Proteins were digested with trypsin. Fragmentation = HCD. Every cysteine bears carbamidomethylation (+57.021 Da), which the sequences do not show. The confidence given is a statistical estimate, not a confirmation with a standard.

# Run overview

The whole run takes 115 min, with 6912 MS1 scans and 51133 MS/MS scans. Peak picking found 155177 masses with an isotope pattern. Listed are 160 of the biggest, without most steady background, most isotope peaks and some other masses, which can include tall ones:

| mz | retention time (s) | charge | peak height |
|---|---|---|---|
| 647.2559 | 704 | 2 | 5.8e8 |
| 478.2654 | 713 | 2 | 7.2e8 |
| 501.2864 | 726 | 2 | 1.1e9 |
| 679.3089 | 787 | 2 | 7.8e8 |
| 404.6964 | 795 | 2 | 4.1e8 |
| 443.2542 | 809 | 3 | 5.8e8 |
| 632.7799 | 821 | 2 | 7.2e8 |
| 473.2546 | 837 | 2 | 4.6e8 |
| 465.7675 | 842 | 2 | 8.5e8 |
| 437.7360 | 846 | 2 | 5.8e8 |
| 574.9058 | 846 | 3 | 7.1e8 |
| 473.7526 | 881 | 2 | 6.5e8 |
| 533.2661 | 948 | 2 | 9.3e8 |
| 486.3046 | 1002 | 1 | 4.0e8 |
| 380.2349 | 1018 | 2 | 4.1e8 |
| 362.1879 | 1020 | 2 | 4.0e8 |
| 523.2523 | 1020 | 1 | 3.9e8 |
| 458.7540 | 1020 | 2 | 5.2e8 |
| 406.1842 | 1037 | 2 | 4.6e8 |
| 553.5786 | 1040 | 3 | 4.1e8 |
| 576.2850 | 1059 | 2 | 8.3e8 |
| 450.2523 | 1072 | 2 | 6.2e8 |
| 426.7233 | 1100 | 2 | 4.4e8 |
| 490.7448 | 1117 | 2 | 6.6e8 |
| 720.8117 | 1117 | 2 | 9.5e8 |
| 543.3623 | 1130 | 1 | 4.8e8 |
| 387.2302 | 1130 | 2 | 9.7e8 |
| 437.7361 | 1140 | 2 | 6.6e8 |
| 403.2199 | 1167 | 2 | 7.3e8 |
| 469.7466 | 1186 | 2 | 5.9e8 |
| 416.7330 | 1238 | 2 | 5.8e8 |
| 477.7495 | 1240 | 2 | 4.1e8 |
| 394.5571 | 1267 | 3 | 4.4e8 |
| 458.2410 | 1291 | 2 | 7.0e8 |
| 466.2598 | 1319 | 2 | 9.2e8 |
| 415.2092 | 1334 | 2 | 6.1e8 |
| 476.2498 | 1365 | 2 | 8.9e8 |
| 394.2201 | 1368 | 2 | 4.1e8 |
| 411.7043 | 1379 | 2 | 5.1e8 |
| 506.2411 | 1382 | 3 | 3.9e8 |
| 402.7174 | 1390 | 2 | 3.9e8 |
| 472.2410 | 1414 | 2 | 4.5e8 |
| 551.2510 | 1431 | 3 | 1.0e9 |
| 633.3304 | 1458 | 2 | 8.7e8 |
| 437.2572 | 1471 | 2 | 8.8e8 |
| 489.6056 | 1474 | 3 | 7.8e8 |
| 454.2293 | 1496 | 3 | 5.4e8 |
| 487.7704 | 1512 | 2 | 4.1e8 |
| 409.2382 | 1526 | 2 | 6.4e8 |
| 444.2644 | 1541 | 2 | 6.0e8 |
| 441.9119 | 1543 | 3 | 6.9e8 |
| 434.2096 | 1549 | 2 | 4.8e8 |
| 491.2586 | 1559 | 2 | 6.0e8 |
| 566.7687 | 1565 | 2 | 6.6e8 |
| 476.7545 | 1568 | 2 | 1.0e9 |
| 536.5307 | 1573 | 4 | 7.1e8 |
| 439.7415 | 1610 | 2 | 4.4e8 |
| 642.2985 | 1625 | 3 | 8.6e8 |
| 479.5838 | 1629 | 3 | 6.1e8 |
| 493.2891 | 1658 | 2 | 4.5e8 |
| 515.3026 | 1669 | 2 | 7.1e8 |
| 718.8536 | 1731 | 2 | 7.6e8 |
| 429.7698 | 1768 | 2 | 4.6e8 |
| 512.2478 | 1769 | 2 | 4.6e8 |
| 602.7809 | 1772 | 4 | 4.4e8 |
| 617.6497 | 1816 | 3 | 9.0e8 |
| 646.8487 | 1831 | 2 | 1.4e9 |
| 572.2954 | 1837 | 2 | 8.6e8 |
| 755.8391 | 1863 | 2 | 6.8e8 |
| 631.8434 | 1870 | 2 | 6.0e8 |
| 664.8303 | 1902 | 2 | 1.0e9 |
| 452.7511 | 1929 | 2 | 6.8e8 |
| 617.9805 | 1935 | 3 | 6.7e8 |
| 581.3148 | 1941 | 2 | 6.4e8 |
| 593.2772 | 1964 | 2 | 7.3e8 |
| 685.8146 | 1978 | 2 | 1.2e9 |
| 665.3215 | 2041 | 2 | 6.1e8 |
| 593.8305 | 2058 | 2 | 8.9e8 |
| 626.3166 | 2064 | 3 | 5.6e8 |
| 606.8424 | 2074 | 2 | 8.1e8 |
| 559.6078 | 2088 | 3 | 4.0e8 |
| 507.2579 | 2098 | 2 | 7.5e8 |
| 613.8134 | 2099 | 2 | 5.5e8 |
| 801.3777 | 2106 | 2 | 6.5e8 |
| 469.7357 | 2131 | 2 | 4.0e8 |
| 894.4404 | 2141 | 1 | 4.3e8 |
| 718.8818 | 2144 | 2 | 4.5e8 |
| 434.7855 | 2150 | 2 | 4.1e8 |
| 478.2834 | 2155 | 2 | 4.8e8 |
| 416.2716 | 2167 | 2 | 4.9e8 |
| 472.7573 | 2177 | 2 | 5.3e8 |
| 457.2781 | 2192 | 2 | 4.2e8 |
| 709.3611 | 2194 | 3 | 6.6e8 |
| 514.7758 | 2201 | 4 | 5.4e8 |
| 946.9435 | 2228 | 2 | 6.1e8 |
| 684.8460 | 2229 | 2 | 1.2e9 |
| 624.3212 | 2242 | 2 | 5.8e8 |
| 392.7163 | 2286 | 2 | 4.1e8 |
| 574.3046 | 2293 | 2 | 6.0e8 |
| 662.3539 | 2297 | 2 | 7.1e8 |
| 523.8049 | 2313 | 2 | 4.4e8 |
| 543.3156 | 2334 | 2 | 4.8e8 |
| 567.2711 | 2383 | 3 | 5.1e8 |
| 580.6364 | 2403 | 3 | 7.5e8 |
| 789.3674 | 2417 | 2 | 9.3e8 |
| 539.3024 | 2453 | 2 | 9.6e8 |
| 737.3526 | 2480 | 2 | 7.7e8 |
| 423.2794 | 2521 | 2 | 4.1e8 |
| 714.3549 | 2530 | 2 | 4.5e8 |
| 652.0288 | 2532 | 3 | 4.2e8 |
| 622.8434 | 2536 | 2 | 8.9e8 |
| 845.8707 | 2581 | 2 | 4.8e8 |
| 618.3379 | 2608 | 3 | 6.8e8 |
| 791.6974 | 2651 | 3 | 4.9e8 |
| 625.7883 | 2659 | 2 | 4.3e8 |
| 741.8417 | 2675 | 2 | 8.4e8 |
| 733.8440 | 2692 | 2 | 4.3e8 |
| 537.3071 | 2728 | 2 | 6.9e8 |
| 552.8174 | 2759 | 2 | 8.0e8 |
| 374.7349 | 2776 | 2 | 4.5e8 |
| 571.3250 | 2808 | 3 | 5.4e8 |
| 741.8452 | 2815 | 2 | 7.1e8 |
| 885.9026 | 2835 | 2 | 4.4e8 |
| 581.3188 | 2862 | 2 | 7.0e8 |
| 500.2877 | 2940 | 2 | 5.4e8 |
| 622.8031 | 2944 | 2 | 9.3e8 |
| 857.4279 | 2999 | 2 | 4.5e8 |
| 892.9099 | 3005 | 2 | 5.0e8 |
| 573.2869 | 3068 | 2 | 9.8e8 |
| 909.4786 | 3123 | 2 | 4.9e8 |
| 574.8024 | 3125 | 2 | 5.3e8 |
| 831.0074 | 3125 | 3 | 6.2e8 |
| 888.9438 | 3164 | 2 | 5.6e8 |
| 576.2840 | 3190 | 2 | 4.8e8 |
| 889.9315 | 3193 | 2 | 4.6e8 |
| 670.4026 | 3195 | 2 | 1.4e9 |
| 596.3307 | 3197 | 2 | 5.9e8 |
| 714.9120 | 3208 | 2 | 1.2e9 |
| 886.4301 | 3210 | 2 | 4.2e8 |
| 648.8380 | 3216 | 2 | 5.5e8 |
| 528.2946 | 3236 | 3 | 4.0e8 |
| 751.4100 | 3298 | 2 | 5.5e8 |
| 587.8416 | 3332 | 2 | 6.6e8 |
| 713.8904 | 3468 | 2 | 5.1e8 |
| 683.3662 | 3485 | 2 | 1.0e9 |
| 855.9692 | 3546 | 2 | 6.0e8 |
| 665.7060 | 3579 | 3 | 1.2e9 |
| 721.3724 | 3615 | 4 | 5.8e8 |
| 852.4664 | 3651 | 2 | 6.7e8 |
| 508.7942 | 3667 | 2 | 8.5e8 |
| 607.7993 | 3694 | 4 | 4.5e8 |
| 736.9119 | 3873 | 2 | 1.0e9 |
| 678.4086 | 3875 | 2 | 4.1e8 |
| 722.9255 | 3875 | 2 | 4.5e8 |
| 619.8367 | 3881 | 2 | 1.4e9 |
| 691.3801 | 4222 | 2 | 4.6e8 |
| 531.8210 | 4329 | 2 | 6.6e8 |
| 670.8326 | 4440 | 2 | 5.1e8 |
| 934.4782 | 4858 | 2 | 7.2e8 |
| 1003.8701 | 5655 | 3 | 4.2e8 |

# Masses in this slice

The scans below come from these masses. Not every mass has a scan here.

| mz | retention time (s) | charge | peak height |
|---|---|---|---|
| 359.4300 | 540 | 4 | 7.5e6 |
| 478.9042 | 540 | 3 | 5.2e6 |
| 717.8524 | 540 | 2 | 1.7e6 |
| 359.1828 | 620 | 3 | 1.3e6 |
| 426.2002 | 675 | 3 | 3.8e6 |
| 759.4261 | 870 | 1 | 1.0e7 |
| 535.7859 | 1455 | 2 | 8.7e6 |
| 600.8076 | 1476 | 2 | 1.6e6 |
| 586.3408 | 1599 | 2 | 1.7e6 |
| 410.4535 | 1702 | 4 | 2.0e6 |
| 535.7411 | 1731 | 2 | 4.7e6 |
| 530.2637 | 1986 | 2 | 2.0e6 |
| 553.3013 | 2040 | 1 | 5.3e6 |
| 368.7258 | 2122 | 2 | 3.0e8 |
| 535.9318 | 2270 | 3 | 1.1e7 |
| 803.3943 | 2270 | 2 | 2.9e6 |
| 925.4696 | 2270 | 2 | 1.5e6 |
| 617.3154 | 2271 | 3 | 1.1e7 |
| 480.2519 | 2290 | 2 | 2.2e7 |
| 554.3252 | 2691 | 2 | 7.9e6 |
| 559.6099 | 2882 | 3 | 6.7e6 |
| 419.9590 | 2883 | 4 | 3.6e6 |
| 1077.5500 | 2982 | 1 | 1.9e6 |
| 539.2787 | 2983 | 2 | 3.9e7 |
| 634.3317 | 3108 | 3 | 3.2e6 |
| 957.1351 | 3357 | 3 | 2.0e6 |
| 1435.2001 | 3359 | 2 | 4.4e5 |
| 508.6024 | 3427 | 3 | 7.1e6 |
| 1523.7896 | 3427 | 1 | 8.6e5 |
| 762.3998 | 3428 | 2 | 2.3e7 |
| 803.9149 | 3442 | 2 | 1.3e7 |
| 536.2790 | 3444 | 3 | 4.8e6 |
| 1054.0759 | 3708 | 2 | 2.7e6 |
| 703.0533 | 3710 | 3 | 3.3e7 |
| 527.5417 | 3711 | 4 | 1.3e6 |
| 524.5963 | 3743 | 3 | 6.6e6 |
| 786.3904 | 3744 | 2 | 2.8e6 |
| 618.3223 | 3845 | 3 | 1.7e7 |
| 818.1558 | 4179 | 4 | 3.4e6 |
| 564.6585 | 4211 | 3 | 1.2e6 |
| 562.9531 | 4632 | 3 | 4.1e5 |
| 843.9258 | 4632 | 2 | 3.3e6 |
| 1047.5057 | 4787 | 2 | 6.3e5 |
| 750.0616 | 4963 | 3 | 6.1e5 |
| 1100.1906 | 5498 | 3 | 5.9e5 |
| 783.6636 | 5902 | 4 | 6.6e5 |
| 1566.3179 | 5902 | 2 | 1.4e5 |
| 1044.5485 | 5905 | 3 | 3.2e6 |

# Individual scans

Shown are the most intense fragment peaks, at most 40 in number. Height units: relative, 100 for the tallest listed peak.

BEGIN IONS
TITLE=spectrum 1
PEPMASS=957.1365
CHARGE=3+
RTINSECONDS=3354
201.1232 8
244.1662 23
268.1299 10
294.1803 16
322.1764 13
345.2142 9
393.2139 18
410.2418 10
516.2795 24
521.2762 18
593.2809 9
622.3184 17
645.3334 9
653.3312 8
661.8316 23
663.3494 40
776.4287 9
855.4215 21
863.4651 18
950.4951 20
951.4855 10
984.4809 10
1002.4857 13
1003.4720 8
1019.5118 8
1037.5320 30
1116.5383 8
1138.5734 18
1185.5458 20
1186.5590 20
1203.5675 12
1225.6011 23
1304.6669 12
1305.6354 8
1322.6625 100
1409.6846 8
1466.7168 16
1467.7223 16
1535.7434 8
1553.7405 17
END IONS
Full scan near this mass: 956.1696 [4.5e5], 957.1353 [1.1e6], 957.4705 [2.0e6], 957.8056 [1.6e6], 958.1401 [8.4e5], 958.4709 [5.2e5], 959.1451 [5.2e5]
Labelled peaks: 1322.6625 y14; 663.3494 y7; 1037.5320 y11; 516.2795 y6; 244.1662 y2; 661.8316 y14^2; 1225.6011 y13; 855.4215 b8; 1185.5458 b12-H2O; 1186.5590 b12-NH3; 950.4951 y10; 521.2762 b5-H2O; 1138.5734 y12; 863.4651 y9; 393.2139 b4-H2O; 622.3184 b6-H2O; 1553.7405 y17; 1467.7223 y16 isotope; 1466.7168 y16; 322.1764 b3-H2O; 1002.4857 b9; 1304.6669 y14-H2O; 1203.5675 b12; 410.2418 int. PLAQ; 984.4809 b9-H2O; 645.3334 y7-H2O; 345.2142 y3; 776.4287 y8; 653.3312 y14-NH3^2; 1019.5118 y11-H2O; 201.1232 int. SL; 1409.6846 y15; 1305.6354 y14-NH3; 1535.7434 y17-H2O; 1116.5383 b11
Putative IDs:
#1 EPLAQTSQFGGSLSGSPSTSSSIFGGGTPK, 99%

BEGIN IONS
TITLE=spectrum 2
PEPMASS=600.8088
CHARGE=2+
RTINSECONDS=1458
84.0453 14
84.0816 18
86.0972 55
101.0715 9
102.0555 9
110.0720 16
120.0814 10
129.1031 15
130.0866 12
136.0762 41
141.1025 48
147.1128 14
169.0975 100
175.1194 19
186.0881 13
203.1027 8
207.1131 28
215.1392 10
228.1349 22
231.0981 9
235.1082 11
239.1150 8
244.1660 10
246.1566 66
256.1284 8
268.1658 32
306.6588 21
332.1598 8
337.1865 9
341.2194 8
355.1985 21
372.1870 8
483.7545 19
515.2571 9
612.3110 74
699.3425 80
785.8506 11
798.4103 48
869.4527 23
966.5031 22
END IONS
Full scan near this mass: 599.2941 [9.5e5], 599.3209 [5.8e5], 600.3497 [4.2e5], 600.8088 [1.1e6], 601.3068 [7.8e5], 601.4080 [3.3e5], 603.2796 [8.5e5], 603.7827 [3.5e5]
Labelled peaks: 169.0975 int. PA; 699.3425 y7; 612.3110 y6; 246.1566 y2; 798.4103 y8; 141.1025 int. PA-CO; 136.0762 immonium Y; 268.1658 int. PAV; 207.1131 a2; 869.4527 y9; 966.5031 y10; 355.1985 int. PAVS; 306.6588 y6^2; 483.7545 y10^2; 175.1194 y1; 235.1082 b2; 515.2571 y5; 332.1598 b3
Putative IDs:
#1 AYPAVSPPGDAR, 90%

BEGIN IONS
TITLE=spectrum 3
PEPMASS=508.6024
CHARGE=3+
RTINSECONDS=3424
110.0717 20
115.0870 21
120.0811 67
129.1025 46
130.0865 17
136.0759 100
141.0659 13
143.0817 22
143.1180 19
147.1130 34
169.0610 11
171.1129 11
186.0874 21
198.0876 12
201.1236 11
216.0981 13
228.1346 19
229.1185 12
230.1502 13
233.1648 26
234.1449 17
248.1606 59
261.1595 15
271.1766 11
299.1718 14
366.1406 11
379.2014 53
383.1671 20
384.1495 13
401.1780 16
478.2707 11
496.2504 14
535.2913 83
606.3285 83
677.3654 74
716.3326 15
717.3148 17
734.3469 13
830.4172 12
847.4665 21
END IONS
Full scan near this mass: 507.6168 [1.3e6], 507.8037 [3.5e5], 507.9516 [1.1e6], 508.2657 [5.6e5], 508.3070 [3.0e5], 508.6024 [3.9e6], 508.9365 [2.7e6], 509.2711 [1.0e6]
Labelled peaks: 136.0759 immonium Y; 535.2913 y5; 606.3285 y6; 677.3654 y7; 248.1606 y2; 379.2014 y3; 129.1025 y1-H2O; 147.1130 y1; 143.0817 int. AA; 186.0874 b2; 847.4665 y9; 115.0870 int. AA-CO; 383.1671 b4-H2O; 228.1346 int. AGV; 143.1180 int. GL-CO; 717.3148 b7-NH3; 130.0865 y1-NH3; 401.1780 b4; 716.3326 b7-H2O; 299.1718 int. AAGV; 496.2504 b5-H2O; 216.0981 int. NT; 230.1502 y2-H2O; 384.1495 b4-NH3; 734.3469 b7; 198.0876 int. NT-H2O; 169.0610 b2-NH3; 171.1129 int. GL; 478.2707 y4
Putative IDs:
#1 ANNTIYGLAAGVMTK, 99%

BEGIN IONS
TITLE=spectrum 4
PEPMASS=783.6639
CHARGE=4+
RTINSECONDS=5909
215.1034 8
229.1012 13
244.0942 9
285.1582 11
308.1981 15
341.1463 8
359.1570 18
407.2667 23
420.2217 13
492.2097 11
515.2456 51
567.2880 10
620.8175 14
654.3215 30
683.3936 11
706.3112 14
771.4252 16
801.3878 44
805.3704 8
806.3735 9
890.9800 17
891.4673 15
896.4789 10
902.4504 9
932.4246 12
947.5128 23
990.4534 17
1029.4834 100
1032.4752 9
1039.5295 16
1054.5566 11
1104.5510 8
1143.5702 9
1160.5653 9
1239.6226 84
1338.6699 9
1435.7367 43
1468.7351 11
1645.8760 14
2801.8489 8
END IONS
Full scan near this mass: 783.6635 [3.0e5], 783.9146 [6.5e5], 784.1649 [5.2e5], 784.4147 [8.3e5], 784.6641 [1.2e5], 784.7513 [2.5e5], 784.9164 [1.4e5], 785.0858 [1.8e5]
Labelled peaks: 1029.4834 y9; 1239.6226 y11; 515.2456 y9^2; 801.3878 y7; 1435.7367 y13; 654.3215 y6; 407.2667 int. VPIP; 990.4534 b9; 308.1981 int. PIP; 1645.8760 y15; 706.3112 b6; 229.1012 int. PM; 420.2217 y4; 932.4246 y8; 285.1582 int. VGQ; 492.2097 b4; 1468.7351 b14-H2O; 567.2880 y5; 1338.6699 y12; 1160.5653 b11; 244.0942 int. NE; 215.1034 int. VD; 805.3704 b7
Putative IDs:
#1 FTNEVDVGQIGINVPIPVPLPMFSFTGSR, 99%

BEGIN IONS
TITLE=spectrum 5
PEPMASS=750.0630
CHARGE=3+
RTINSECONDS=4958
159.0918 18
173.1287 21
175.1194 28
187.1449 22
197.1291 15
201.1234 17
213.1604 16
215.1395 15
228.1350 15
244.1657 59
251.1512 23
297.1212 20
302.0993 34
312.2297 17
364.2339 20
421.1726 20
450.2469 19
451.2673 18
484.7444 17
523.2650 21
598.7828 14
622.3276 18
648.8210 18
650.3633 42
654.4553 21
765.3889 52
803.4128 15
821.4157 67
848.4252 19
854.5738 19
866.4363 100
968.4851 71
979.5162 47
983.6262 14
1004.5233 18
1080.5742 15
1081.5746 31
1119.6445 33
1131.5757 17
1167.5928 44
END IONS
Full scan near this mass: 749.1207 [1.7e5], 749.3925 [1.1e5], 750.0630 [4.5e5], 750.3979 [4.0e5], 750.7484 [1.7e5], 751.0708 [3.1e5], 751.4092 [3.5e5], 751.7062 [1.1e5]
Labelled peaks: 866.4363 y7; 968.4851 b9; 821.4157 b8; 765.3889 y6; 979.5162 y8; 1167.5928 y10; 650.3633 y5; 1081.5746 b10; 175.1194 y1; 251.1512 b2; 187.1449 int. TL-CO; 173.1287 int. IS-CO; 421.1726 int. DSAF; 364.2339 b3; 450.2469 y3; 848.4252 y7-H2O; 451.2673 b4; 484.7444 b9^2; 201.1234 int. IS; 803.4128 b8-H2O; 1080.5742 y9; 215.1395 int. TL; 197.1291 int. TL-H2O
Putative IDs:
#1 LHISPDSAFLSTLTDSIFQR, 99%

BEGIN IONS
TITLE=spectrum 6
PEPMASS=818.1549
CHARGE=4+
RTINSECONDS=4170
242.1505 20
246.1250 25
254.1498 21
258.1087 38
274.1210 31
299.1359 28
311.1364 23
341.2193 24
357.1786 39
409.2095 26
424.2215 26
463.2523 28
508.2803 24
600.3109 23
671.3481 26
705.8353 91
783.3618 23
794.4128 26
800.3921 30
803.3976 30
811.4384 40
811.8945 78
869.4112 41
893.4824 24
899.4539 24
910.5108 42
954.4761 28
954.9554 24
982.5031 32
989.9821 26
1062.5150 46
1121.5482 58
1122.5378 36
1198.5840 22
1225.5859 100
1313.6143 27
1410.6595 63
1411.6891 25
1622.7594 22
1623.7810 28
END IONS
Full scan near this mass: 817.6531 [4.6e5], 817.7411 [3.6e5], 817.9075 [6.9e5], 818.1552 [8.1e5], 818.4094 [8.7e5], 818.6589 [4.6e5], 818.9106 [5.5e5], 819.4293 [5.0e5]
Labelled peaks: 1225.5859 y11; 811.8945 y15^2; 1062.5150 y10; 910.5108 b8; 869.4112 y16^2; 811.4384 b7; 357.1786 int. QEV; 258.1087 int. QE; 800.3921 y8; 463.2523 y5; 299.1359 int. PNS; 424.2215 b4-NH3; 989.9821 y19^2; 794.4128 b7-NH3; 671.3481 y7; 1411.6891 y13; 899.4539 y9; 893.4824 b8-NH3; 311.1364 b3-NH3; 600.3109 y6; 783.3618 y8-NH3; 242.1505 int. QL
Putative IDs:
#1 QAQLLQEVYSEAGIDPNSVYYVEAHGTGTK with an M+2 precursor, 90%

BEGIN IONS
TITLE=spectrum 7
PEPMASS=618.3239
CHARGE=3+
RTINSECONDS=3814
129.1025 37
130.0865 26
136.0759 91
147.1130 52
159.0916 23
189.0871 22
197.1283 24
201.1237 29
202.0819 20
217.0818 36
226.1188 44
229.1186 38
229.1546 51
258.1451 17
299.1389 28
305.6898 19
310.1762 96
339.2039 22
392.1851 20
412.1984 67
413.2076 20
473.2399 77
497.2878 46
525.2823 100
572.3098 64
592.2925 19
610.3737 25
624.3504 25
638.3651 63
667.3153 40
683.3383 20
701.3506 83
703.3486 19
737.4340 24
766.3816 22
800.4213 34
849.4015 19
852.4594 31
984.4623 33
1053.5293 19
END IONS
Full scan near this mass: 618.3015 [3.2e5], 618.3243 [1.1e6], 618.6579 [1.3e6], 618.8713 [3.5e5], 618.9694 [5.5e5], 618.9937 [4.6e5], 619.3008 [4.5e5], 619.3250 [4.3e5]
Labelled peaks: no ion series assigned
Putative IDs: none found

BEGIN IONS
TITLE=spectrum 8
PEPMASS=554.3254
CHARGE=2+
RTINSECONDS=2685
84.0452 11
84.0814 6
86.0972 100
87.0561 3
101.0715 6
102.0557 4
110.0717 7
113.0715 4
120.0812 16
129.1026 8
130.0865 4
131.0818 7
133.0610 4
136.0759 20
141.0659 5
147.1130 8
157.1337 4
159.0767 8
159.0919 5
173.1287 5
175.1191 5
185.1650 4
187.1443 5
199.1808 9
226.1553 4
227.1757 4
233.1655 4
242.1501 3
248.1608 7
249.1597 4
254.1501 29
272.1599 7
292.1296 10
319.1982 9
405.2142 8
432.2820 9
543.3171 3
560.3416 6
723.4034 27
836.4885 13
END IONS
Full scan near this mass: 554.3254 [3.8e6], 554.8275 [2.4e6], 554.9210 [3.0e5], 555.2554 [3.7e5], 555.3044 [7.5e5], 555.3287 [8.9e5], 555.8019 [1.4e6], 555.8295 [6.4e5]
Labelled peaks: 86.0972 immonium L/I; 254.1501 b3-H2O; 723.4034 y6; 136.0759 immonium Y; 836.4885 y7; 84.0452 immonium Q-NH3; 292.1296 int. YQ; 319.1982 y3; 432.2820 y4; 199.1808 int. LL-CO; 405.2142 int. LYQ; 147.1130 y1; 129.1026 y1-H2O; 159.0767 b2; 248.1608 y2; 272.1599 b3; 131.0818 a2; 101.0715 immonium Q; 84.0814 immonium K-NH3; 560.3416 y5; 141.0659 b2-H2O; 130.0865 y1-NH3; 227.1757 int. LL; 543.3171 y5-NH3; 242.1501 int. QL
Putative IDs:
#1 GTLLYQLATK, 99%

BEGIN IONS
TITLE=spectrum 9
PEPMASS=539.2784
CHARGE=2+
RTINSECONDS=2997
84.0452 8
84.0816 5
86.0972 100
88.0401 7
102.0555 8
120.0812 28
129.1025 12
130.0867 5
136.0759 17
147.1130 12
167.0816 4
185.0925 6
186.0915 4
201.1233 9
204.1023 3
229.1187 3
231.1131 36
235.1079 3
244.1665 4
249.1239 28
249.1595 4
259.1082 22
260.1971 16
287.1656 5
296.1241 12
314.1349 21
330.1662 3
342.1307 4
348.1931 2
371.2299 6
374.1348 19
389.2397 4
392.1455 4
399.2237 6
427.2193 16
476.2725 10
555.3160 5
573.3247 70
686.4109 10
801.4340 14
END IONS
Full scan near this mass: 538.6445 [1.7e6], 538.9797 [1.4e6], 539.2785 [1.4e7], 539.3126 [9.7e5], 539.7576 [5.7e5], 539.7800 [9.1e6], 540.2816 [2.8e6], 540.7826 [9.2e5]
Labelled peaks: 86.0972 immonium L/I; 573.3247 y5; 120.0812 immonium F; 249.1239 a2; 259.1082 b2-H2O; 314.1349 int. PSE; 374.1348 b3-H2O; 427.2193 int. LPSE; 260.1971 y2; 801.4340 y7; 129.1025 y1-H2O; 296.1241 int. PSE-H2O; 147.1130 y1; 476.2725 y4; 686.4109 y6; 201.1233 int. DL-CO; 102.0555 a1; 84.0452 immonium E-H2O; 88.0401 immonium D; 185.0925 int. PS; 371.2299 y3-H2O; 130.0867 y1-NH3; 84.0816 immonium K-NH3; 555.3160 y5-H2O; 287.1656 y5^2; 392.1455 b3; 167.0816 int. PS-H2O; 389.2397 y3; 330.1662 int. SEL; 229.1187 int. DL
Putative IDs:
#1 EFDLPSELK, 99%

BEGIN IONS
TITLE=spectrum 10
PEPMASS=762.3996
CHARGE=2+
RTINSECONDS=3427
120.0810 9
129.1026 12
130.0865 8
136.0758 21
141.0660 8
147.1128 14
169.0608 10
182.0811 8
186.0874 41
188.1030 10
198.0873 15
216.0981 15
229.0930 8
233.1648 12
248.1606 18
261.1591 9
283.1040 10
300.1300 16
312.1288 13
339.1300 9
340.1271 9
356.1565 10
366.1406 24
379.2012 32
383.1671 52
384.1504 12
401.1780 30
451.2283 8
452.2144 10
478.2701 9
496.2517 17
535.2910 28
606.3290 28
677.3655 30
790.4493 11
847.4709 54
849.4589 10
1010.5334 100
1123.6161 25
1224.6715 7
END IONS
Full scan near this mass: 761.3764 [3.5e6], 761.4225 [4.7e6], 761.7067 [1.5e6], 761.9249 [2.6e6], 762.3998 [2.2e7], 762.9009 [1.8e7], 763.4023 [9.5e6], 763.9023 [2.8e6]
Same neutral mass as scan 3, in a different charge state and at about the same time. The peaks in common include that scan's y1, y2, y3, y4, y5, y6, y7 and y9.
Labelled peaks: 1010.5334 y10; 847.4709 y9; 383.1671 b4-H2O; 186.0874 b2; 379.2012 y3; 401.1780 b4; 677.3655 y7; 606.3290 y6; 535.2910 y5; 1123.6161 y11; 136.0758 immonium Y; 248.1606 y2; 496.2517 b5-H2O; 300.1300 b3; 198.0873 int. NT-H2O; 216.0981 int. NT; 147.1128 y1; 384.1504 b4-NH3; 129.1026 y1-H2O; 790.4493 y8; 283.1040 b3-NH3; 169.0608 b2-NH3; 188.1030 int. NT-CO; 478.2701 y4; 130.0865 y1-NH3; 229.0930 int. NN; 1224.6715 y12
Putative IDs:
#1 ANNTIYGLAAGVMTK, 99%

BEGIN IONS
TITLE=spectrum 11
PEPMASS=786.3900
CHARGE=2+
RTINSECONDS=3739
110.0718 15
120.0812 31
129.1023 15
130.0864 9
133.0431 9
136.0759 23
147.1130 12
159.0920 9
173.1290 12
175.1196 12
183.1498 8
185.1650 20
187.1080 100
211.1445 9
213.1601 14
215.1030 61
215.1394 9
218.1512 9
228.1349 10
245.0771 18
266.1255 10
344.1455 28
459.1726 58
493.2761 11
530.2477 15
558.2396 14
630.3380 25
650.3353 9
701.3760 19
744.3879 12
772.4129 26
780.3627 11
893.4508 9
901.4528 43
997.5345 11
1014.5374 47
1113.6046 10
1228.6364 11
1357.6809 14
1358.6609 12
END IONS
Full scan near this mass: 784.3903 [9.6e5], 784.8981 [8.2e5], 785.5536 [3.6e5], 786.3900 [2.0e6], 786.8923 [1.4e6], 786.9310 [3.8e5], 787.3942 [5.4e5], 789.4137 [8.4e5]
Labelled peaks: 187.1080 a2; 215.1030 b2; 459.1726 b4; 1014.5374 y9; 901.4528 y8; 120.0812 immonium F; 344.1455 b3; 772.4129 y7; 630.3380 y5; 185.1650 int. VL-CO; 701.3760 y6; 245.0771 int. ED; 110.0718 immonium H; 129.1023 y1-H2O; 530.2477 a5; 213.1601 int. VL; 558.2396 b5; 1357.6809 y12; 147.1130 y1; 1228.6364 y11; 493.2761 y4; 1113.6046 y10; 266.1255 int. HQ; 130.0864 y1-NH3; 218.1512 y2
Putative IDs:
#1 DVEDVLEAAHQFAK, 99%

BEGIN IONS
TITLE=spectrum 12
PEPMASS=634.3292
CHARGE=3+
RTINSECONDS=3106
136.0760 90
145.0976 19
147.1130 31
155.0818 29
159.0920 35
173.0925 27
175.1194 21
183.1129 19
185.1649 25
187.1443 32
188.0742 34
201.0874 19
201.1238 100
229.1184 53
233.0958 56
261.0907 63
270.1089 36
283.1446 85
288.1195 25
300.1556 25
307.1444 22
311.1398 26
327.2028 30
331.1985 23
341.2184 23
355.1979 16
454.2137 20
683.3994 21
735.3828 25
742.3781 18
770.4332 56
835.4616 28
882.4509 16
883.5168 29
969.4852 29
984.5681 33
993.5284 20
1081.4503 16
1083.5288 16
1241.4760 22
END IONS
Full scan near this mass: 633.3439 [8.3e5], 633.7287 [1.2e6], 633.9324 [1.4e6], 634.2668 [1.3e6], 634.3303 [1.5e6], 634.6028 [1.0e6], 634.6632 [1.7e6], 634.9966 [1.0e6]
Labelled peaks: 770.4332 y6; 270.1089 b3-H2O; 159.0920 immonium W; 984.5681 y8; 147.1130 y1; 155.0818 b2-H2O; 883.5168 y7; 173.0925 b2; 288.1195 b3; 341.2184 y3; 683.3994 y5; 145.0976 a2; 742.3781 y13-NH3^2
Putative IDs:
#1 ATDIQADAMTLSWRPPK, 99%
Probably mixed in: WNSFGITMGTR (2+, m/z 635.31): 175.1194 y1; 735.3828 y7; 882.4509 y8; 969.4852 y9; 1083.5288 y10

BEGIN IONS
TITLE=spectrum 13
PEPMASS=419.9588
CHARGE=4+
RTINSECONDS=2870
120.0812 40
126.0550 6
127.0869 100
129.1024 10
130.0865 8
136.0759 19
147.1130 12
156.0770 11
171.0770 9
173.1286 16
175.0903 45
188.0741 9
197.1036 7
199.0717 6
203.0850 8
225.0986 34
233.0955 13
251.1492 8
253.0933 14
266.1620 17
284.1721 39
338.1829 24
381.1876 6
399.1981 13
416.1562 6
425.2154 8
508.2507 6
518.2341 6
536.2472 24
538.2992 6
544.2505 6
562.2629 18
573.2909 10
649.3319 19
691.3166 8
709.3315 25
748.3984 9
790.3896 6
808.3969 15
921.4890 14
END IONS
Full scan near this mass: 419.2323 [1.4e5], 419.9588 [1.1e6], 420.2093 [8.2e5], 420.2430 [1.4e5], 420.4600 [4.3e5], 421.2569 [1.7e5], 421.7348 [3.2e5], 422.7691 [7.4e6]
Labelled peaks: 175.0903 a2; 120.0812 immonium F; 284.1721 y2; 225.0986 int. SH; 709.3315 y5; 338.1829 int. LSH; 136.0759 immonium Y; 562.2629 y4; 266.1620 y2-H2O; 808.3969 y6; 921.4890 y7; 253.0933 int. DH; 399.1981 y3; 147.1130 y1; 129.1024 y1-H2O; 573.2909 y9^2; 203.0850 b2; 691.3166 y5-H2O; 251.1492 int. HL; 425.2154 int. SLSH; 130.0865 y1-NH3; 197.1036 int. SH-CO; 790.3896 y6-H2O; 544.2505 y4-H2O; 381.1876 y3-H2O; 416.1562 int. YDH
Putative IDs:
#1 AMESLSHLVFYDHK, 99%

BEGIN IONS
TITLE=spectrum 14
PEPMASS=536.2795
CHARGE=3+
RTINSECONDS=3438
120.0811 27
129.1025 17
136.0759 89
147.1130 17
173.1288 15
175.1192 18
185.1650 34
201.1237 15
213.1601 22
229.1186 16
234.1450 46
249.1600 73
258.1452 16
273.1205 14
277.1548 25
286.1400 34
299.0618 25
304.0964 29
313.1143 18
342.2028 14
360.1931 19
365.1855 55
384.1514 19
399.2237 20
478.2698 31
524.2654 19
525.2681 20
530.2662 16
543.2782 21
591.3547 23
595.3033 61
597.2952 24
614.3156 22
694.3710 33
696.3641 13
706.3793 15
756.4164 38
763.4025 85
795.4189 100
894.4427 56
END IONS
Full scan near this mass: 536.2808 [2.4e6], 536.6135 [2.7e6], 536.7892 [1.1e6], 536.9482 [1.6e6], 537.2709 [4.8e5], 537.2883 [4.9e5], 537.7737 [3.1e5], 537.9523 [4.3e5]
Labelled peaks: 763.4025 y7; 894.4427 y8; 365.1855 y3; 234.1450 y2; 286.1400 int. GDL; 185.1650 a2; 478.2698 y4; 304.0964 int. MGD; 591.3547 y5; 213.1601 b2; 614.3156 b6; 543.2782 b5; 399.2237 int. GDLL; 525.2681 b5-H2O; 524.2654 y10-NH3^2; 147.1130 y1; 129.1025 y1-H2O; 258.1452 int. SAV; 229.1186 int. VE; 706.3793 y6; 201.1237 int. VE-CO; 342.2028 b3; 273.1205 int. NSA; 696.3641 b7-NH3
Putative IDs:
#1 LVENSAVMGDLLMSK, 99%

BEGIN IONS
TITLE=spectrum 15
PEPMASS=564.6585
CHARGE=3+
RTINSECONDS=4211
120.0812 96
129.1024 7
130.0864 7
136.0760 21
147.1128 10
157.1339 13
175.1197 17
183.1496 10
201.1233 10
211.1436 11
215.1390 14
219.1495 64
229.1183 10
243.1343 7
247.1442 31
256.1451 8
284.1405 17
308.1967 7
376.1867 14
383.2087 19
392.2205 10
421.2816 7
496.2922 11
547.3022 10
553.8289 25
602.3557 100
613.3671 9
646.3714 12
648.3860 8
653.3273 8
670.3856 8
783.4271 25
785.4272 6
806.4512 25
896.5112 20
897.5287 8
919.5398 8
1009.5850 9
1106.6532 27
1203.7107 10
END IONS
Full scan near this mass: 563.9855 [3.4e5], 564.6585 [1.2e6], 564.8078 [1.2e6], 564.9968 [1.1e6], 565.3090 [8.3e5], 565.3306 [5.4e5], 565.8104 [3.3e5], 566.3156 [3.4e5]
Labelled peaks: 602.3557 y10^2; 120.0812 immonium F; 219.1495 a2; 247.1442 b2; 1106.6532 y9; 553.8289 y9^2; 783.4271 y6; 896.5112 y7; 175.1197 y1; 215.1390 int. EL-CO; 376.1867 b3; 646.3714 y5; 211.1436 int. LP; 547.3022 y4; 392.2205 y6^2; 1203.7107 y10; 183.1496 int. LP-CO; 201.1233 int. VE-CO; 229.1183 int. VE; 1009.5850 y8; 308.1967 int. LPP; 421.2816 int. LPPI; 243.1343 int. EL
Putative IDs:
#1 FVELPPILHVQLMR, 90%

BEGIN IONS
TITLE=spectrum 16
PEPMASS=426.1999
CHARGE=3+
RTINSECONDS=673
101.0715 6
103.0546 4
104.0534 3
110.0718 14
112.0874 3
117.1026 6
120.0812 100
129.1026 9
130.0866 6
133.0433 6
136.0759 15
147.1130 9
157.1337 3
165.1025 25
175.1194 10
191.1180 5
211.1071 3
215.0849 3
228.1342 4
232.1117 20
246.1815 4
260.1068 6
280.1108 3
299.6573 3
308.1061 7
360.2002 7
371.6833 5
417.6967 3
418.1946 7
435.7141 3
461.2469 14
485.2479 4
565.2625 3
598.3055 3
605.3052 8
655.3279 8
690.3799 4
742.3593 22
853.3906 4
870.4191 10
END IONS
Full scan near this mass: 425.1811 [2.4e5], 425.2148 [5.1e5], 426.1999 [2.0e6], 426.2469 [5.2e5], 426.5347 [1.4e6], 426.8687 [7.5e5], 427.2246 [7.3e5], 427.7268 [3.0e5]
Labelled peaks: 120.0812 immonium F; 742.3593 y7; 232.1117 int. CV-CO; 110.0718 immonium H; 461.2469 y4; 870.4191 y8; 175.1194 y1; 655.3279 y6; 308.1061 b2; 360.2002 y3; 133.0433 immonium C(cam); 260.1068 int. CV; 101.0715 immonium Q; 371.6833 y7^2; 485.2479 y9^2; 228.1342 int. VQ; 853.3906 y8-NH3; 598.3055 y5; 299.6573 y5^2; 435.7141 y8^2; 280.1108 a2; 112.0874 immonium R-NH3; 565.2625 y10^2
Putative IDs:
#1 FCVQSGHTGQR, 99%

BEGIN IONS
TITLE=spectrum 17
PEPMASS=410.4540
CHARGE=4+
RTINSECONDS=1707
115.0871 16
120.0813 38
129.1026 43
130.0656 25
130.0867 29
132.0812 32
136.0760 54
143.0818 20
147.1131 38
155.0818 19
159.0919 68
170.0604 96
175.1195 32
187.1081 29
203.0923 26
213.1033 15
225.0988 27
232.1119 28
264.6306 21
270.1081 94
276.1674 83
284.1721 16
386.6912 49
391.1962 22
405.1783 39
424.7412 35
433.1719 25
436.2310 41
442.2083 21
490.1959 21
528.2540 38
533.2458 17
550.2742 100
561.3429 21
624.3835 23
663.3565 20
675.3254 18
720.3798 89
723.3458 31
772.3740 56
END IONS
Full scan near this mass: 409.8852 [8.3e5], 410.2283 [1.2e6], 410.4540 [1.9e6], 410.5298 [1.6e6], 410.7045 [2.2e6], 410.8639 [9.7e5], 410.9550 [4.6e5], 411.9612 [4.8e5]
Labelled peaks: 270.1081 b3; 136.0760 immonium Y; 129.1026 y1-H2O; 405.1783 a4; 147.1131 y1; 424.7412 y7^2; 130.0867 y1-NH3; 433.1719 b4; 624.3835 y5; 490.1959 b5; 155.0818 b2; 284.1721 y2
Putative IDs:
#1 PGDYGSDVSHLNLHK, 99%

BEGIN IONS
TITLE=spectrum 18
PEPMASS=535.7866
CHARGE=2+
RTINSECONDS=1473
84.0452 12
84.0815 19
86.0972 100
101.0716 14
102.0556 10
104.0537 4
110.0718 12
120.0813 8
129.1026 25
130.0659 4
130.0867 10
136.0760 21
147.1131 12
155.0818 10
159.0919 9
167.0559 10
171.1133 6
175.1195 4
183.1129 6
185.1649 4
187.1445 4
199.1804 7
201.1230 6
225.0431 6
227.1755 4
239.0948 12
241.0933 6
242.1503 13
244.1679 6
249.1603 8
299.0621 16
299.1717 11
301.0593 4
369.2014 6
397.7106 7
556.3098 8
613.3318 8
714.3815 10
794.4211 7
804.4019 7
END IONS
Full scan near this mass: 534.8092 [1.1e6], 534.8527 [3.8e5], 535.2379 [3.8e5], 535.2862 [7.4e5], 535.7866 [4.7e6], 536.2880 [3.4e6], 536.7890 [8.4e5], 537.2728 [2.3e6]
Labelled peaks: 86.0972 immonium L/I; 129.1026 y1-H2O; 136.0760 immonium Y; 84.0815 immonium K-NH3; 101.0716 immonium Q; 110.0718 immonium H; 147.1131 y1; 84.0452 immonium Q-NH3; 130.0867 y1-NH3; 249.1603 a2; 794.4211 y7; 397.7106 y7^2; 369.2014 y6^2; 244.1679 y2
Putative IDs:
#1 LYGHLDQPK, 60%

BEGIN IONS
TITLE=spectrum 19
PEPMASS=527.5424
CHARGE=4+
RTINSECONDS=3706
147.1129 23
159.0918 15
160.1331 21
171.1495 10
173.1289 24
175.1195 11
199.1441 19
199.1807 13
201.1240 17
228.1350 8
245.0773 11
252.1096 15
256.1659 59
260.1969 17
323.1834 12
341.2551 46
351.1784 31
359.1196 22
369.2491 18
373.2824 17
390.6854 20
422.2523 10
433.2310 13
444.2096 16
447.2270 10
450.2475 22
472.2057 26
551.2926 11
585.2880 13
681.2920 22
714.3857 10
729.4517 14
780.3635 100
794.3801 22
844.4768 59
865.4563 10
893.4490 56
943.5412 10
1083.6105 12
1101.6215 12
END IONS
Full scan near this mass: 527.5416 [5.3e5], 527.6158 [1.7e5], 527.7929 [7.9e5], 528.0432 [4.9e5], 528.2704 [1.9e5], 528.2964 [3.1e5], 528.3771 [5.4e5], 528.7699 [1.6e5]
Labelled peaks: 780.3635 b9; 844.4768 y7; 893.4490 b10; 351.1784 b4; 472.2057 int. DENL; 173.1289 int. VT-CO; 147.1129 y1; 359.1196 int. DEN; 450.2475 b5; 390.6854 b9^2; 201.1240 int. VT; 260.1969 y2; 373.2824 y3; 252.1096 int. GGH; 729.4517 y6; 323.1834 a4; 1083.6105 y10-H2O; 1101.6215 y10; 245.0773 int. DE; 551.2926 b6; 943.5412 y8; 447.2270 b10^2; 422.2523 a5; 865.4563 a10; 228.1350 int. NL
Putative IDs:
#1 VGGHVTGGDIIGTVDENLLIK, 99%

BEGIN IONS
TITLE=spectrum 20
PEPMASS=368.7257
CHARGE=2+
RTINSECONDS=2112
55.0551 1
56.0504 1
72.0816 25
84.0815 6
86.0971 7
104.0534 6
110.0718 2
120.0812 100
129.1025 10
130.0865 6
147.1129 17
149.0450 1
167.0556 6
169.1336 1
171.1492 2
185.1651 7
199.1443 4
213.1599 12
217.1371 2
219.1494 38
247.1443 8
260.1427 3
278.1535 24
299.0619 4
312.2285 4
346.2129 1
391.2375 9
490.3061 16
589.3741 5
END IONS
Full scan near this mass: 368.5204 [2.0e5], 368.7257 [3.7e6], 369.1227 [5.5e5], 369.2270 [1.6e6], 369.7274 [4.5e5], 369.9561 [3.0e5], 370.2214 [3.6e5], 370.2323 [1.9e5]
Labelled peaks: no ion series assigned
Putative IDs: unidentified

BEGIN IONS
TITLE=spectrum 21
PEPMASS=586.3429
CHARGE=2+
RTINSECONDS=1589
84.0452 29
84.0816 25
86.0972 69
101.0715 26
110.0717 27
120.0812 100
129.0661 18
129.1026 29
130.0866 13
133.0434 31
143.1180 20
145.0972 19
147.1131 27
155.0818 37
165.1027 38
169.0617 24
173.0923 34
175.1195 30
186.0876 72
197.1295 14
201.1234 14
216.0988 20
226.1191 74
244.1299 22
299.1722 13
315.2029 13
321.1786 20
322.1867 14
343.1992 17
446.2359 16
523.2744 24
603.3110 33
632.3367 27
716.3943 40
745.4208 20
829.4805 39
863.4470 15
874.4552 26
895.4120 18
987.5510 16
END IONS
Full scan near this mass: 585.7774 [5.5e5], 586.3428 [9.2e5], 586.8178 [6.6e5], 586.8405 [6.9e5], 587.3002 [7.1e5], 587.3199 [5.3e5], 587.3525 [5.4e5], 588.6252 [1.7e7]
Labelled peaks: 226.1191 b3-H2O; 86.0972 immonium L/I; 716.3943 y7; 829.4805 y8; 155.0818 b2-H2O; 173.0923 b2; 603.3110 y6; 84.0452 immonium E-H2O; 129.1026 y1-H2O; 147.1131 y1; 101.0715 immonium Q; 84.0816 immonium K-NH3; 244.1299 b3; 145.0972 a2; 343.1992 b4; 201.1234 y2-NH3; 315.2029 a4; 130.0866 y1-NH3
Putative IDs:
#1 ATAVLLAQEGAK, 90%

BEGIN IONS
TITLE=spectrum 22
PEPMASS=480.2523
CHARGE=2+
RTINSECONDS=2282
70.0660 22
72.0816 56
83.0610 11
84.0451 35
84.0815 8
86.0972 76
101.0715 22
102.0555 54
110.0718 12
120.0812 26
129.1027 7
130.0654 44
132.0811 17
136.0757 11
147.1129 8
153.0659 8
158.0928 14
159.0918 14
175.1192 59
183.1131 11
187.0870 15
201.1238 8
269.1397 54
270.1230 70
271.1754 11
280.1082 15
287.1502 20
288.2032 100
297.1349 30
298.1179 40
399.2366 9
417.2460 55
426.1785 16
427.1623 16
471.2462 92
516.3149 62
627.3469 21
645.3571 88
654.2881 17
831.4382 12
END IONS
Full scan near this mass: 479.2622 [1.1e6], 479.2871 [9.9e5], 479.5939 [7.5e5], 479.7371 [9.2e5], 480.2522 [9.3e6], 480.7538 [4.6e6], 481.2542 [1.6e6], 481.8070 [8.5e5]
Labelled peaks: 471.2462 precursor-H2O^2; 645.3571 y5; 86.0972 immonium L/I; 516.3149 y4; 102.0555 immonium E; 84.0451 immonium E-H2O; 297.1349 b3-H2O; 101.0715 a2; 627.3469 y5-H2O; 287.1502 a3; 426.1785 b4-H2O; 159.0918 immonium W; 831.4382 y6; 84.0815 immonium K-NH3; 147.1129 y1; 129.1027 y1-H2O
Putative IDs:
#1 GAWEQQIK, 98%

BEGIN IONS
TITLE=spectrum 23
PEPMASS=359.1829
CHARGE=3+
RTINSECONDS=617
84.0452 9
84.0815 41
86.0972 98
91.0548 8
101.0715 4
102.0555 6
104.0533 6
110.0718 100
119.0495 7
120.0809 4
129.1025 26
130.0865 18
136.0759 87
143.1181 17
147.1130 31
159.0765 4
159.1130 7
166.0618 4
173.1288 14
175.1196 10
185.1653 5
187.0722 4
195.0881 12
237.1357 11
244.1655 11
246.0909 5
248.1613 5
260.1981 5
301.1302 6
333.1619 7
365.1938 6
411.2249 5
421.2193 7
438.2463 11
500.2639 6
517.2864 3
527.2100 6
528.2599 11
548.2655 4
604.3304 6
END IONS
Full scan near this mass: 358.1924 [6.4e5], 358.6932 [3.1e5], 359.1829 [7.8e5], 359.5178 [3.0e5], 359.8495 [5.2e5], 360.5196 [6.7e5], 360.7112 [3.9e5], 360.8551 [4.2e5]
Labelled peaks: 110.0718 immonium H; 86.0972 immonium L/I; 136.0759 immonium Y; 84.0815 immonium K-NH3; 147.1130 y1; 129.1025 y1-H2O; 130.0865 y1-NH3; 195.0881 b2; 528.2599 b5; 333.1619 b6^2; 301.1302 int. YH; 365.1938 b4; 500.2639 a5; 248.1613 y2; 411.2249 y3
Putative IDs:
#1 HGIGYHYTK, 99%

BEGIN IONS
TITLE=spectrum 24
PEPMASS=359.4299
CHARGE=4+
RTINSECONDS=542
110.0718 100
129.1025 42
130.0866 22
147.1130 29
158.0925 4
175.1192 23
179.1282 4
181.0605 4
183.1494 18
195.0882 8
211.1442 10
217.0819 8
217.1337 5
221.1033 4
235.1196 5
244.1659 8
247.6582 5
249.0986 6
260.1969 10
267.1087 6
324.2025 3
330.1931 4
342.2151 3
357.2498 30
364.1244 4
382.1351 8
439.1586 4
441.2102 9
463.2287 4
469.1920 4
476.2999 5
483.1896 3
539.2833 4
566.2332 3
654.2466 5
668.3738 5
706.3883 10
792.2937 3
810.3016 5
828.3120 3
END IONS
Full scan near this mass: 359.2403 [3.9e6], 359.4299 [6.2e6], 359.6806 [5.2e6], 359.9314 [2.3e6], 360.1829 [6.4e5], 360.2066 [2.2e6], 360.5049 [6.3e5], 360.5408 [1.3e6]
Labelled peaks: 110.0718 immonium H; 129.1025 y1-H2O; 357.2498 y3; 147.1130 y1; 130.0866 y1-NH3; 183.1494 int. PL-CO; 260.1969 y2; 211.1442 int. PL; 441.2102 y12^3; 382.1351 int. DEH; 195.0882 int. HG; 267.1087 int. EH; 249.0986 int. EH-H2O; 235.1196 int. HP; 247.6582 y4^2; 668.3738 y6; 476.2999 y4-H2O; 439.1586 int. DEHG; 364.1244 int. DEH-H2O; 179.1282 y3^2
Putative IDs:
#1 IDEHGTNSSHPLK, 99%

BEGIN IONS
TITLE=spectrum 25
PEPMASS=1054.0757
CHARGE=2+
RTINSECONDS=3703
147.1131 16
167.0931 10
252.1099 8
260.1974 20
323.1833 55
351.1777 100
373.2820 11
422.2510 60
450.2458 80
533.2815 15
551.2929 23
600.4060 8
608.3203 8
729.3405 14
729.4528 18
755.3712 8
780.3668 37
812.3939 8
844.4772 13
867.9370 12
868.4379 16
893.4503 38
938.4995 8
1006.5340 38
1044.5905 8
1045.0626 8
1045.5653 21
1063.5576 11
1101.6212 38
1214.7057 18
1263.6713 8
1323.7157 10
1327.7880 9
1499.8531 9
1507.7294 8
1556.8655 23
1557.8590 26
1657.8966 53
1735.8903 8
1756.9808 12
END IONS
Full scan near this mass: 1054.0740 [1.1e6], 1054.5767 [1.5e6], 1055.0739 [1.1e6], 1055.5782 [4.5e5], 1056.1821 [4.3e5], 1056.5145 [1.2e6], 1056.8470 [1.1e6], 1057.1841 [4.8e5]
Same neutral mass as scan 19, in a different charge state and at about the same time. The peaks in common include that scan's b9, b10, y1, y2, y3, y6, y7 and y10.
Labelled peaks: 351.1777 b4; 450.2458 b5; 422.2510 a5; 323.1833 a4; 1657.8966 y16; 893.4503 b10; 1006.5340 b11; 1101.6212 y10; 780.3668 b9; 1557.8590 y15 isotope; 1556.8655 y15; 551.2929 b6; 1045.5653 precursor-NH3^2; 260.1974 y2; 1214.7057 y11; 729.4528 y6; 147.1131 y1; 868.4379 b18^2 isotope; 533.2815 b6-H2O; 844.4772 y7; 867.9370 b18^2; 1756.9808 y17; 373.2820 y3; 1063.5576 b12; 1499.8531 y14; 1327.7880 y12; 1045.0626 precursor-H2O^2; 1044.5905 y9; 252.1099 int. GGH; 608.3203 b7; 1507.7294 b16; 600.4060 y5; 938.4995 y18-H2O^2; 1263.6713 b14
Putative IDs:
#1 VGGHVTGGDIIGTVDENLLIK, 99%

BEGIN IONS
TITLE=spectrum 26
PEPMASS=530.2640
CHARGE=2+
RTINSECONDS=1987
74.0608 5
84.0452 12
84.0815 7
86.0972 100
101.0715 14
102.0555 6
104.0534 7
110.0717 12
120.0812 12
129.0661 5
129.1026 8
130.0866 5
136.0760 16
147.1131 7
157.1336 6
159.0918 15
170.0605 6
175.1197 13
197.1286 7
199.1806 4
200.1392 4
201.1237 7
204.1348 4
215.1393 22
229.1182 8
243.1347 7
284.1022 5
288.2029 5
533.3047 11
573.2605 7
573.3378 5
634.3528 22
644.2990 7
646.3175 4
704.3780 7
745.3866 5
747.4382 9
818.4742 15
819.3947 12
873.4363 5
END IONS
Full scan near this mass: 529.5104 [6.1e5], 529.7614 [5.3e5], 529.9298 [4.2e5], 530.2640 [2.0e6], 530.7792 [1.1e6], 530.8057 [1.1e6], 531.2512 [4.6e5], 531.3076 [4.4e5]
Labelled peaks: 86.0972 immonium L/I; 159.0918 immonium W; 129.1026 y1-H2O; 147.1131 y1; 84.0815 immonium K-NH3; 130.0866 y1-NH3; 284.1022 b2-NH3; 873.4363 y9; 646.3175 y7; 204.1348 y2
Putative IDs:
#1 WNLGNGVDGK, 80%

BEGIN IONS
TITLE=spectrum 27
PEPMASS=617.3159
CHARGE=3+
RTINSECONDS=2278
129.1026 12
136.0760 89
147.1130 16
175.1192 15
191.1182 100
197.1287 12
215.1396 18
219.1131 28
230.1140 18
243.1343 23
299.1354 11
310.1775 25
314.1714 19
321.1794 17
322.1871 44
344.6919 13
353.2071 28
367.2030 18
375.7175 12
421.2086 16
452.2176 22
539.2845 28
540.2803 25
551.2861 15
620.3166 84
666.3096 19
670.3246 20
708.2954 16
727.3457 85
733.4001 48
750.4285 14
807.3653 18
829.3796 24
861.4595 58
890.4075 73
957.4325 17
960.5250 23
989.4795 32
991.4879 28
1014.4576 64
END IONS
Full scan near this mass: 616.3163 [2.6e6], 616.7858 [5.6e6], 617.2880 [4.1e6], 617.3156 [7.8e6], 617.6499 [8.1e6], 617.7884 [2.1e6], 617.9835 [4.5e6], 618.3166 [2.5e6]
Labelled peaks: 136.0760 immonium Y; 727.3457 y6; 620.3166 b6; 890.4075 y7; 861.4595 b8; 733.4001 b7; 322.1871 b3; 989.4795 y8; 539.2845 y4; 310.1775 y2; 540.2803 int. PSNLQ; 960.5250 b9; 670.3246 y5; 230.1140 int. TQ; 367.2030 b7^2; 147.1130 y1; 421.2086 y3-NH3; 129.1026 y1-H2O; 299.1354 int. PSN
Putative IDs:
#1 LAHPSNLQVYGMTQYK, 99%

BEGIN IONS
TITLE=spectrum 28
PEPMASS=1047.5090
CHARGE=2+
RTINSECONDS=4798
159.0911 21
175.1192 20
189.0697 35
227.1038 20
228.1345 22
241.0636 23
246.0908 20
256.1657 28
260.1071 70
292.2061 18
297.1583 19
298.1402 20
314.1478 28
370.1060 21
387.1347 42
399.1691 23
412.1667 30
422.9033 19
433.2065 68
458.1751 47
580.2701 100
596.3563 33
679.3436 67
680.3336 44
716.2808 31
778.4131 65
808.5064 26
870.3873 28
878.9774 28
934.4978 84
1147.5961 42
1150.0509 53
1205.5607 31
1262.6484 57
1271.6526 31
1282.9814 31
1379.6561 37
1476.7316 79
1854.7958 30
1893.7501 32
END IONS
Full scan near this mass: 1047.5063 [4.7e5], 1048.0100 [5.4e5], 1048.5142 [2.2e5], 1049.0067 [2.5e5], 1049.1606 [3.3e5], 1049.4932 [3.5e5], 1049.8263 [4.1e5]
Labelled peaks: 580.2701 y5; 934.4978 y9; 1476.7316 y14; 260.1071 b3; 433.2065 y4; 679.3436 y6; 778.4131 y7; 1262.6484 y12; 1147.5961 y11; 189.0697 b2; 716.2808 b7-NH3; 256.1657 int. VGV; 228.1345 int. NL; 246.0908 int. MN
Putative IDs:
#1 GMAMNLDVDNVGVVVFGNDK, 99%

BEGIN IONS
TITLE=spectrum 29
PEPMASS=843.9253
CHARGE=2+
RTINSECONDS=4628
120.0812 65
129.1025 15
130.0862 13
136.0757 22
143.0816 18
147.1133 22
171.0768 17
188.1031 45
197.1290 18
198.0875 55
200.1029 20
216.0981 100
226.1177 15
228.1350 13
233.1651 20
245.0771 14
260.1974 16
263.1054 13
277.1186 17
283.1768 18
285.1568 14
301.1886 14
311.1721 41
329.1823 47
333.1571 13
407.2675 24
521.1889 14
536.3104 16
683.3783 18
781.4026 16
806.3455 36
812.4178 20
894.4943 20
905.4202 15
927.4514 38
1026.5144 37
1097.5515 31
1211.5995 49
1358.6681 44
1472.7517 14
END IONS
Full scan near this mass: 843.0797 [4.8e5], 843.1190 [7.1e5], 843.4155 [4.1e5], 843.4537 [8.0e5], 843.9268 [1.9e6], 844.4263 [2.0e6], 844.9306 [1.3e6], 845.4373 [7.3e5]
Labelled peaks: 216.0981 b2; 120.0812 immonium F; 198.0875 b2-H2O; 1211.5995 y10; 329.1823 b3; 188.1031 a2; 1358.6681 y11; 311.1721 b3-H2O; 927.4514 y7; 1026.5144 y8; 1097.5515 y9; 407.2675 y3; 147.1133 y1; 812.4178 y6; 683.3783 y5; 277.1186 int. EF; 260.1974 y2; 536.3104 y4; 129.1025 y1-H2O; 301.1886 a3; 285.1568 int. NAV; 521.1889 int. DEFE; 245.0771 int. DE; 333.1571 int. FNA; 130.0862 y1-NH3
Putative IDs:
#1 NTLFNAVDEFEFIK, 99%

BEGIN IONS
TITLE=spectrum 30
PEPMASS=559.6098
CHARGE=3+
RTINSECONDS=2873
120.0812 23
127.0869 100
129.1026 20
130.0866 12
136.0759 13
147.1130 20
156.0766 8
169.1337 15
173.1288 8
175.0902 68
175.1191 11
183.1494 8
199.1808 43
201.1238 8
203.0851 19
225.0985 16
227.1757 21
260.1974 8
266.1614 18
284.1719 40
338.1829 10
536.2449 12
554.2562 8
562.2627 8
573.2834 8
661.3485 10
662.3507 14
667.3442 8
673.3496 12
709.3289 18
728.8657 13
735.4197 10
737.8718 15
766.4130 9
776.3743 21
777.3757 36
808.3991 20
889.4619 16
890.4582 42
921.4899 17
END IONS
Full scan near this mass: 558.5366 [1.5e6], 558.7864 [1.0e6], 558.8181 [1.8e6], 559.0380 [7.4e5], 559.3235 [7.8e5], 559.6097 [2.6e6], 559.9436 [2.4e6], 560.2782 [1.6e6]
Same neutral mass as scan 13, in a different charge state and at about the same time. Shared peaks include scan 13's b2, y1, y2, y4, y5, y6 and y7.
Labelled peaks: 175.0902 a2; 284.1719 y2; 120.0812 immonium F; 808.3991 y6; 147.1130 y1; 129.1026 y1-H2O; 203.0851 b2; 709.3289 y5; 266.1614 y2-H2O; 921.4899 y7; 737.8718 y12^2; 728.8657 y12-H2O^2; 136.0759 immonium Y; 673.3496 y11^2; 130.0866 y1-NH3; 338.1829 int. LSH; 562.2627 y4
Putative IDs:
#1 AMESLSHLVFYDHK, 99%

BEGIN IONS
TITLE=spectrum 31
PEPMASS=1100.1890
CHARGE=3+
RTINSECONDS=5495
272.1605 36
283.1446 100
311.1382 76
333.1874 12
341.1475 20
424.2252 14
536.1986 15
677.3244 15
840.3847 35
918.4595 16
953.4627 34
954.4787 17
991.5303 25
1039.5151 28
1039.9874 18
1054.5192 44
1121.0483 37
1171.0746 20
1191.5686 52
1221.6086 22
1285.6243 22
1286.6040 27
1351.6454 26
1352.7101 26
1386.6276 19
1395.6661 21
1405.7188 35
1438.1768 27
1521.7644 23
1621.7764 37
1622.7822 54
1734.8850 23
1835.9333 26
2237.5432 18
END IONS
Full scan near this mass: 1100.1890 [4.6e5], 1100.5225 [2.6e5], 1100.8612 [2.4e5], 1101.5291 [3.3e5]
Labelled peaks: 283.1446 a2; 311.1382 b2; 1622.7822 y14 isotope; 1191.5686 y10; 1054.5192 y9; 1621.7764 y14; 1121.0483 y19^2; 1405.7188 y12; 840.3847 y7; 953.4627 y8; 1039.5151 y18^2; 1438.1768 y25^2; 1835.9333 y16; 1734.8850 y15; 1285.6243 y22^2; 918.4595 y16^2; 677.3244 y6; 424.2252 b3; 333.1874 y3
Putative IDs:
#1 YFISSMETVYNQTITDTLHTIYNTESAR, 99%

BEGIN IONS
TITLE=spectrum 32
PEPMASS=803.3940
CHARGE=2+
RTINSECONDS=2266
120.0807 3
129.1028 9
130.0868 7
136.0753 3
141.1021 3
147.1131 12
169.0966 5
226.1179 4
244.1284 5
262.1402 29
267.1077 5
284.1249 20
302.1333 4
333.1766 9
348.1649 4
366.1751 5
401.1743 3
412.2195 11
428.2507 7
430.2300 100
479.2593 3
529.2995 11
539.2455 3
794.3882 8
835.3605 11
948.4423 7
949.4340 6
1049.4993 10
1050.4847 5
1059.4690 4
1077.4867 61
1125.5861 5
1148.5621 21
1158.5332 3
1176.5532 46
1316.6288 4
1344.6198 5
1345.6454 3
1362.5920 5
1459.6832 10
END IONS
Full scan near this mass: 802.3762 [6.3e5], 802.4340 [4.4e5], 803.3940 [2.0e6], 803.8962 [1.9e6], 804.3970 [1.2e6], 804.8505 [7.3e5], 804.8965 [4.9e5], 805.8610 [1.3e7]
Labelled peaks: 430.2300 y4; 1077.4867 b9; 1176.5532 b10; 262.1402 y2; 1148.5621 a10; 284.1249 int. PAD; 147.1131 y1; 835.3605 b7; 529.2995 y5; 412.2195 y4-H2O; 1459.6832 b13; 333.1766 y3; 129.1028 y1-H2O; 794.3882 precursor-H2O^2; 948.4423 b8; 130.0868 y1-NH3; 244.1284 y2-H2O; 169.0966 int. PA; 1059.4690 b9-H2O; 401.1743 b3; 1158.5332 b10-H2O; 141.1021 int. PA-CO; 539.2455 b9^2; 120.0807 immonium F
Putative IDs:
#1 ERDTFGELEVPADK, 99%

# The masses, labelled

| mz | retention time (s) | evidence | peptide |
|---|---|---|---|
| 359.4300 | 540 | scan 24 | IDEHGTNSSHPLK |
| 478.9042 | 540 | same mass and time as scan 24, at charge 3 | IDEHGTNSSHPLK |
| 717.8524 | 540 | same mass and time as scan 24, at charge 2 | IDEHGTNSSHPLK |
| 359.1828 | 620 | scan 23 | HGIGYHYTK |
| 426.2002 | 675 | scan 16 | FCVQSGHTGQR |
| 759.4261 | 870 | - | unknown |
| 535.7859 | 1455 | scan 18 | LYGHLDQPK (uncertain) |
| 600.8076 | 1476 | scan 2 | AYPAVSPPGDAR |
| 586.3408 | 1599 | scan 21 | ATAVLLAQEGAK |
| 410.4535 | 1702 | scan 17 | PGDYGSDVSHLNLHK |
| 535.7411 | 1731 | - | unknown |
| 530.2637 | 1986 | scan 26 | WNLGNGVDGK (uncertain) |
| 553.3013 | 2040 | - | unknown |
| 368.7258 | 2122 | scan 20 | unknown |
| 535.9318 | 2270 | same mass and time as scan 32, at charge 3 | ERDTFGELEVPADK |
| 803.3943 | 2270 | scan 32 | ERDTFGELEVPADK |
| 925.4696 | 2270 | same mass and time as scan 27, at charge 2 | LAHPSNLQVYGMTQYK |
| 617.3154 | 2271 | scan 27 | LAHPSNLQVYGMTQYK |
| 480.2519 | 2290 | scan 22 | GAWEQQIK |
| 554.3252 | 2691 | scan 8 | GTLLYQLATK |
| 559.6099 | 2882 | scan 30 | AMESLSHLVFYDHK |
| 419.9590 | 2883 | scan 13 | AMESLSHLVFYDHK |
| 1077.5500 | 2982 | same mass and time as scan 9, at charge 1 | EFDLPSELK |
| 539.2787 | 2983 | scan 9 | EFDLPSELK |
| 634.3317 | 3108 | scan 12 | ATDIQADAMTLSWRPPK |
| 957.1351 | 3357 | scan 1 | EPLAQTSQFGGSLSGSPSTSSSIFGGGTPK |
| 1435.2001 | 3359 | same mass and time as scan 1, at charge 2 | EPLAQTSQFGGSLSGSPSTSSSIFGGGTPK |
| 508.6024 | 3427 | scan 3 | ANNTIYGLAAGVMTK |
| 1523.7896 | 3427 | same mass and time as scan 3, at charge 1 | ANNTIYGLAAGVMTK |
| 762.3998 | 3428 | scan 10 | ANNTIYGLAAGVMTK |
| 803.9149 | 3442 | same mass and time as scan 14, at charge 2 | LVENSAVMGDLLMSK |
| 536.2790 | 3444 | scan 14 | LVENSAVMGDLLMSK |
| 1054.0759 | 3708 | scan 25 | VGGHVTGGDIIGTVDENLLIK |
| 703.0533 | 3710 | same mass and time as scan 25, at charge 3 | VGGHVTGGDIIGTVDENLLIK |
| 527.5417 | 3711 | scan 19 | VGGHVTGGDIIGTVDENLLIK |
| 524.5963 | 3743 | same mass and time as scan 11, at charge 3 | DVEDVLEAAHQFAK |
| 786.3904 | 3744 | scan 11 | DVEDVLEAAHQFAK |
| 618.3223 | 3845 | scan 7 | unknown |
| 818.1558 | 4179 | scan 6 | QAQLLQEVYSEAGIDPNSVYYVEAHGTGTK with an M+2 precursor |
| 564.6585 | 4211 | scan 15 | FVELPPILHVQLMR |
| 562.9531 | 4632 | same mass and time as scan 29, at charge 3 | NTLFNAVDEFEFIK |
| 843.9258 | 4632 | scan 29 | NTLFNAVDEFEFIK |
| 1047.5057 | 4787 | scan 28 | GMAMNLDVDNVGVVVFGNDK |
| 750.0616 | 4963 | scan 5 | LHISPDSAFLSTLTDSIFQR |
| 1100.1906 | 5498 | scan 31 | YFISSMETVYNQTITDTLHTIYNTESAR |
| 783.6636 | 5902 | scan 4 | FTNEVDVGQIGINVPIPVPLPMFSFTGSR |
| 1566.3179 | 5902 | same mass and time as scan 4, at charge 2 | FTNEVDVGQIGINVPIPVPLPMFSFTGSR |
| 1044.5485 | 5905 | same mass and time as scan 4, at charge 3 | FTNEVDVGQIGINVPIPVPLPMFSFTGSR |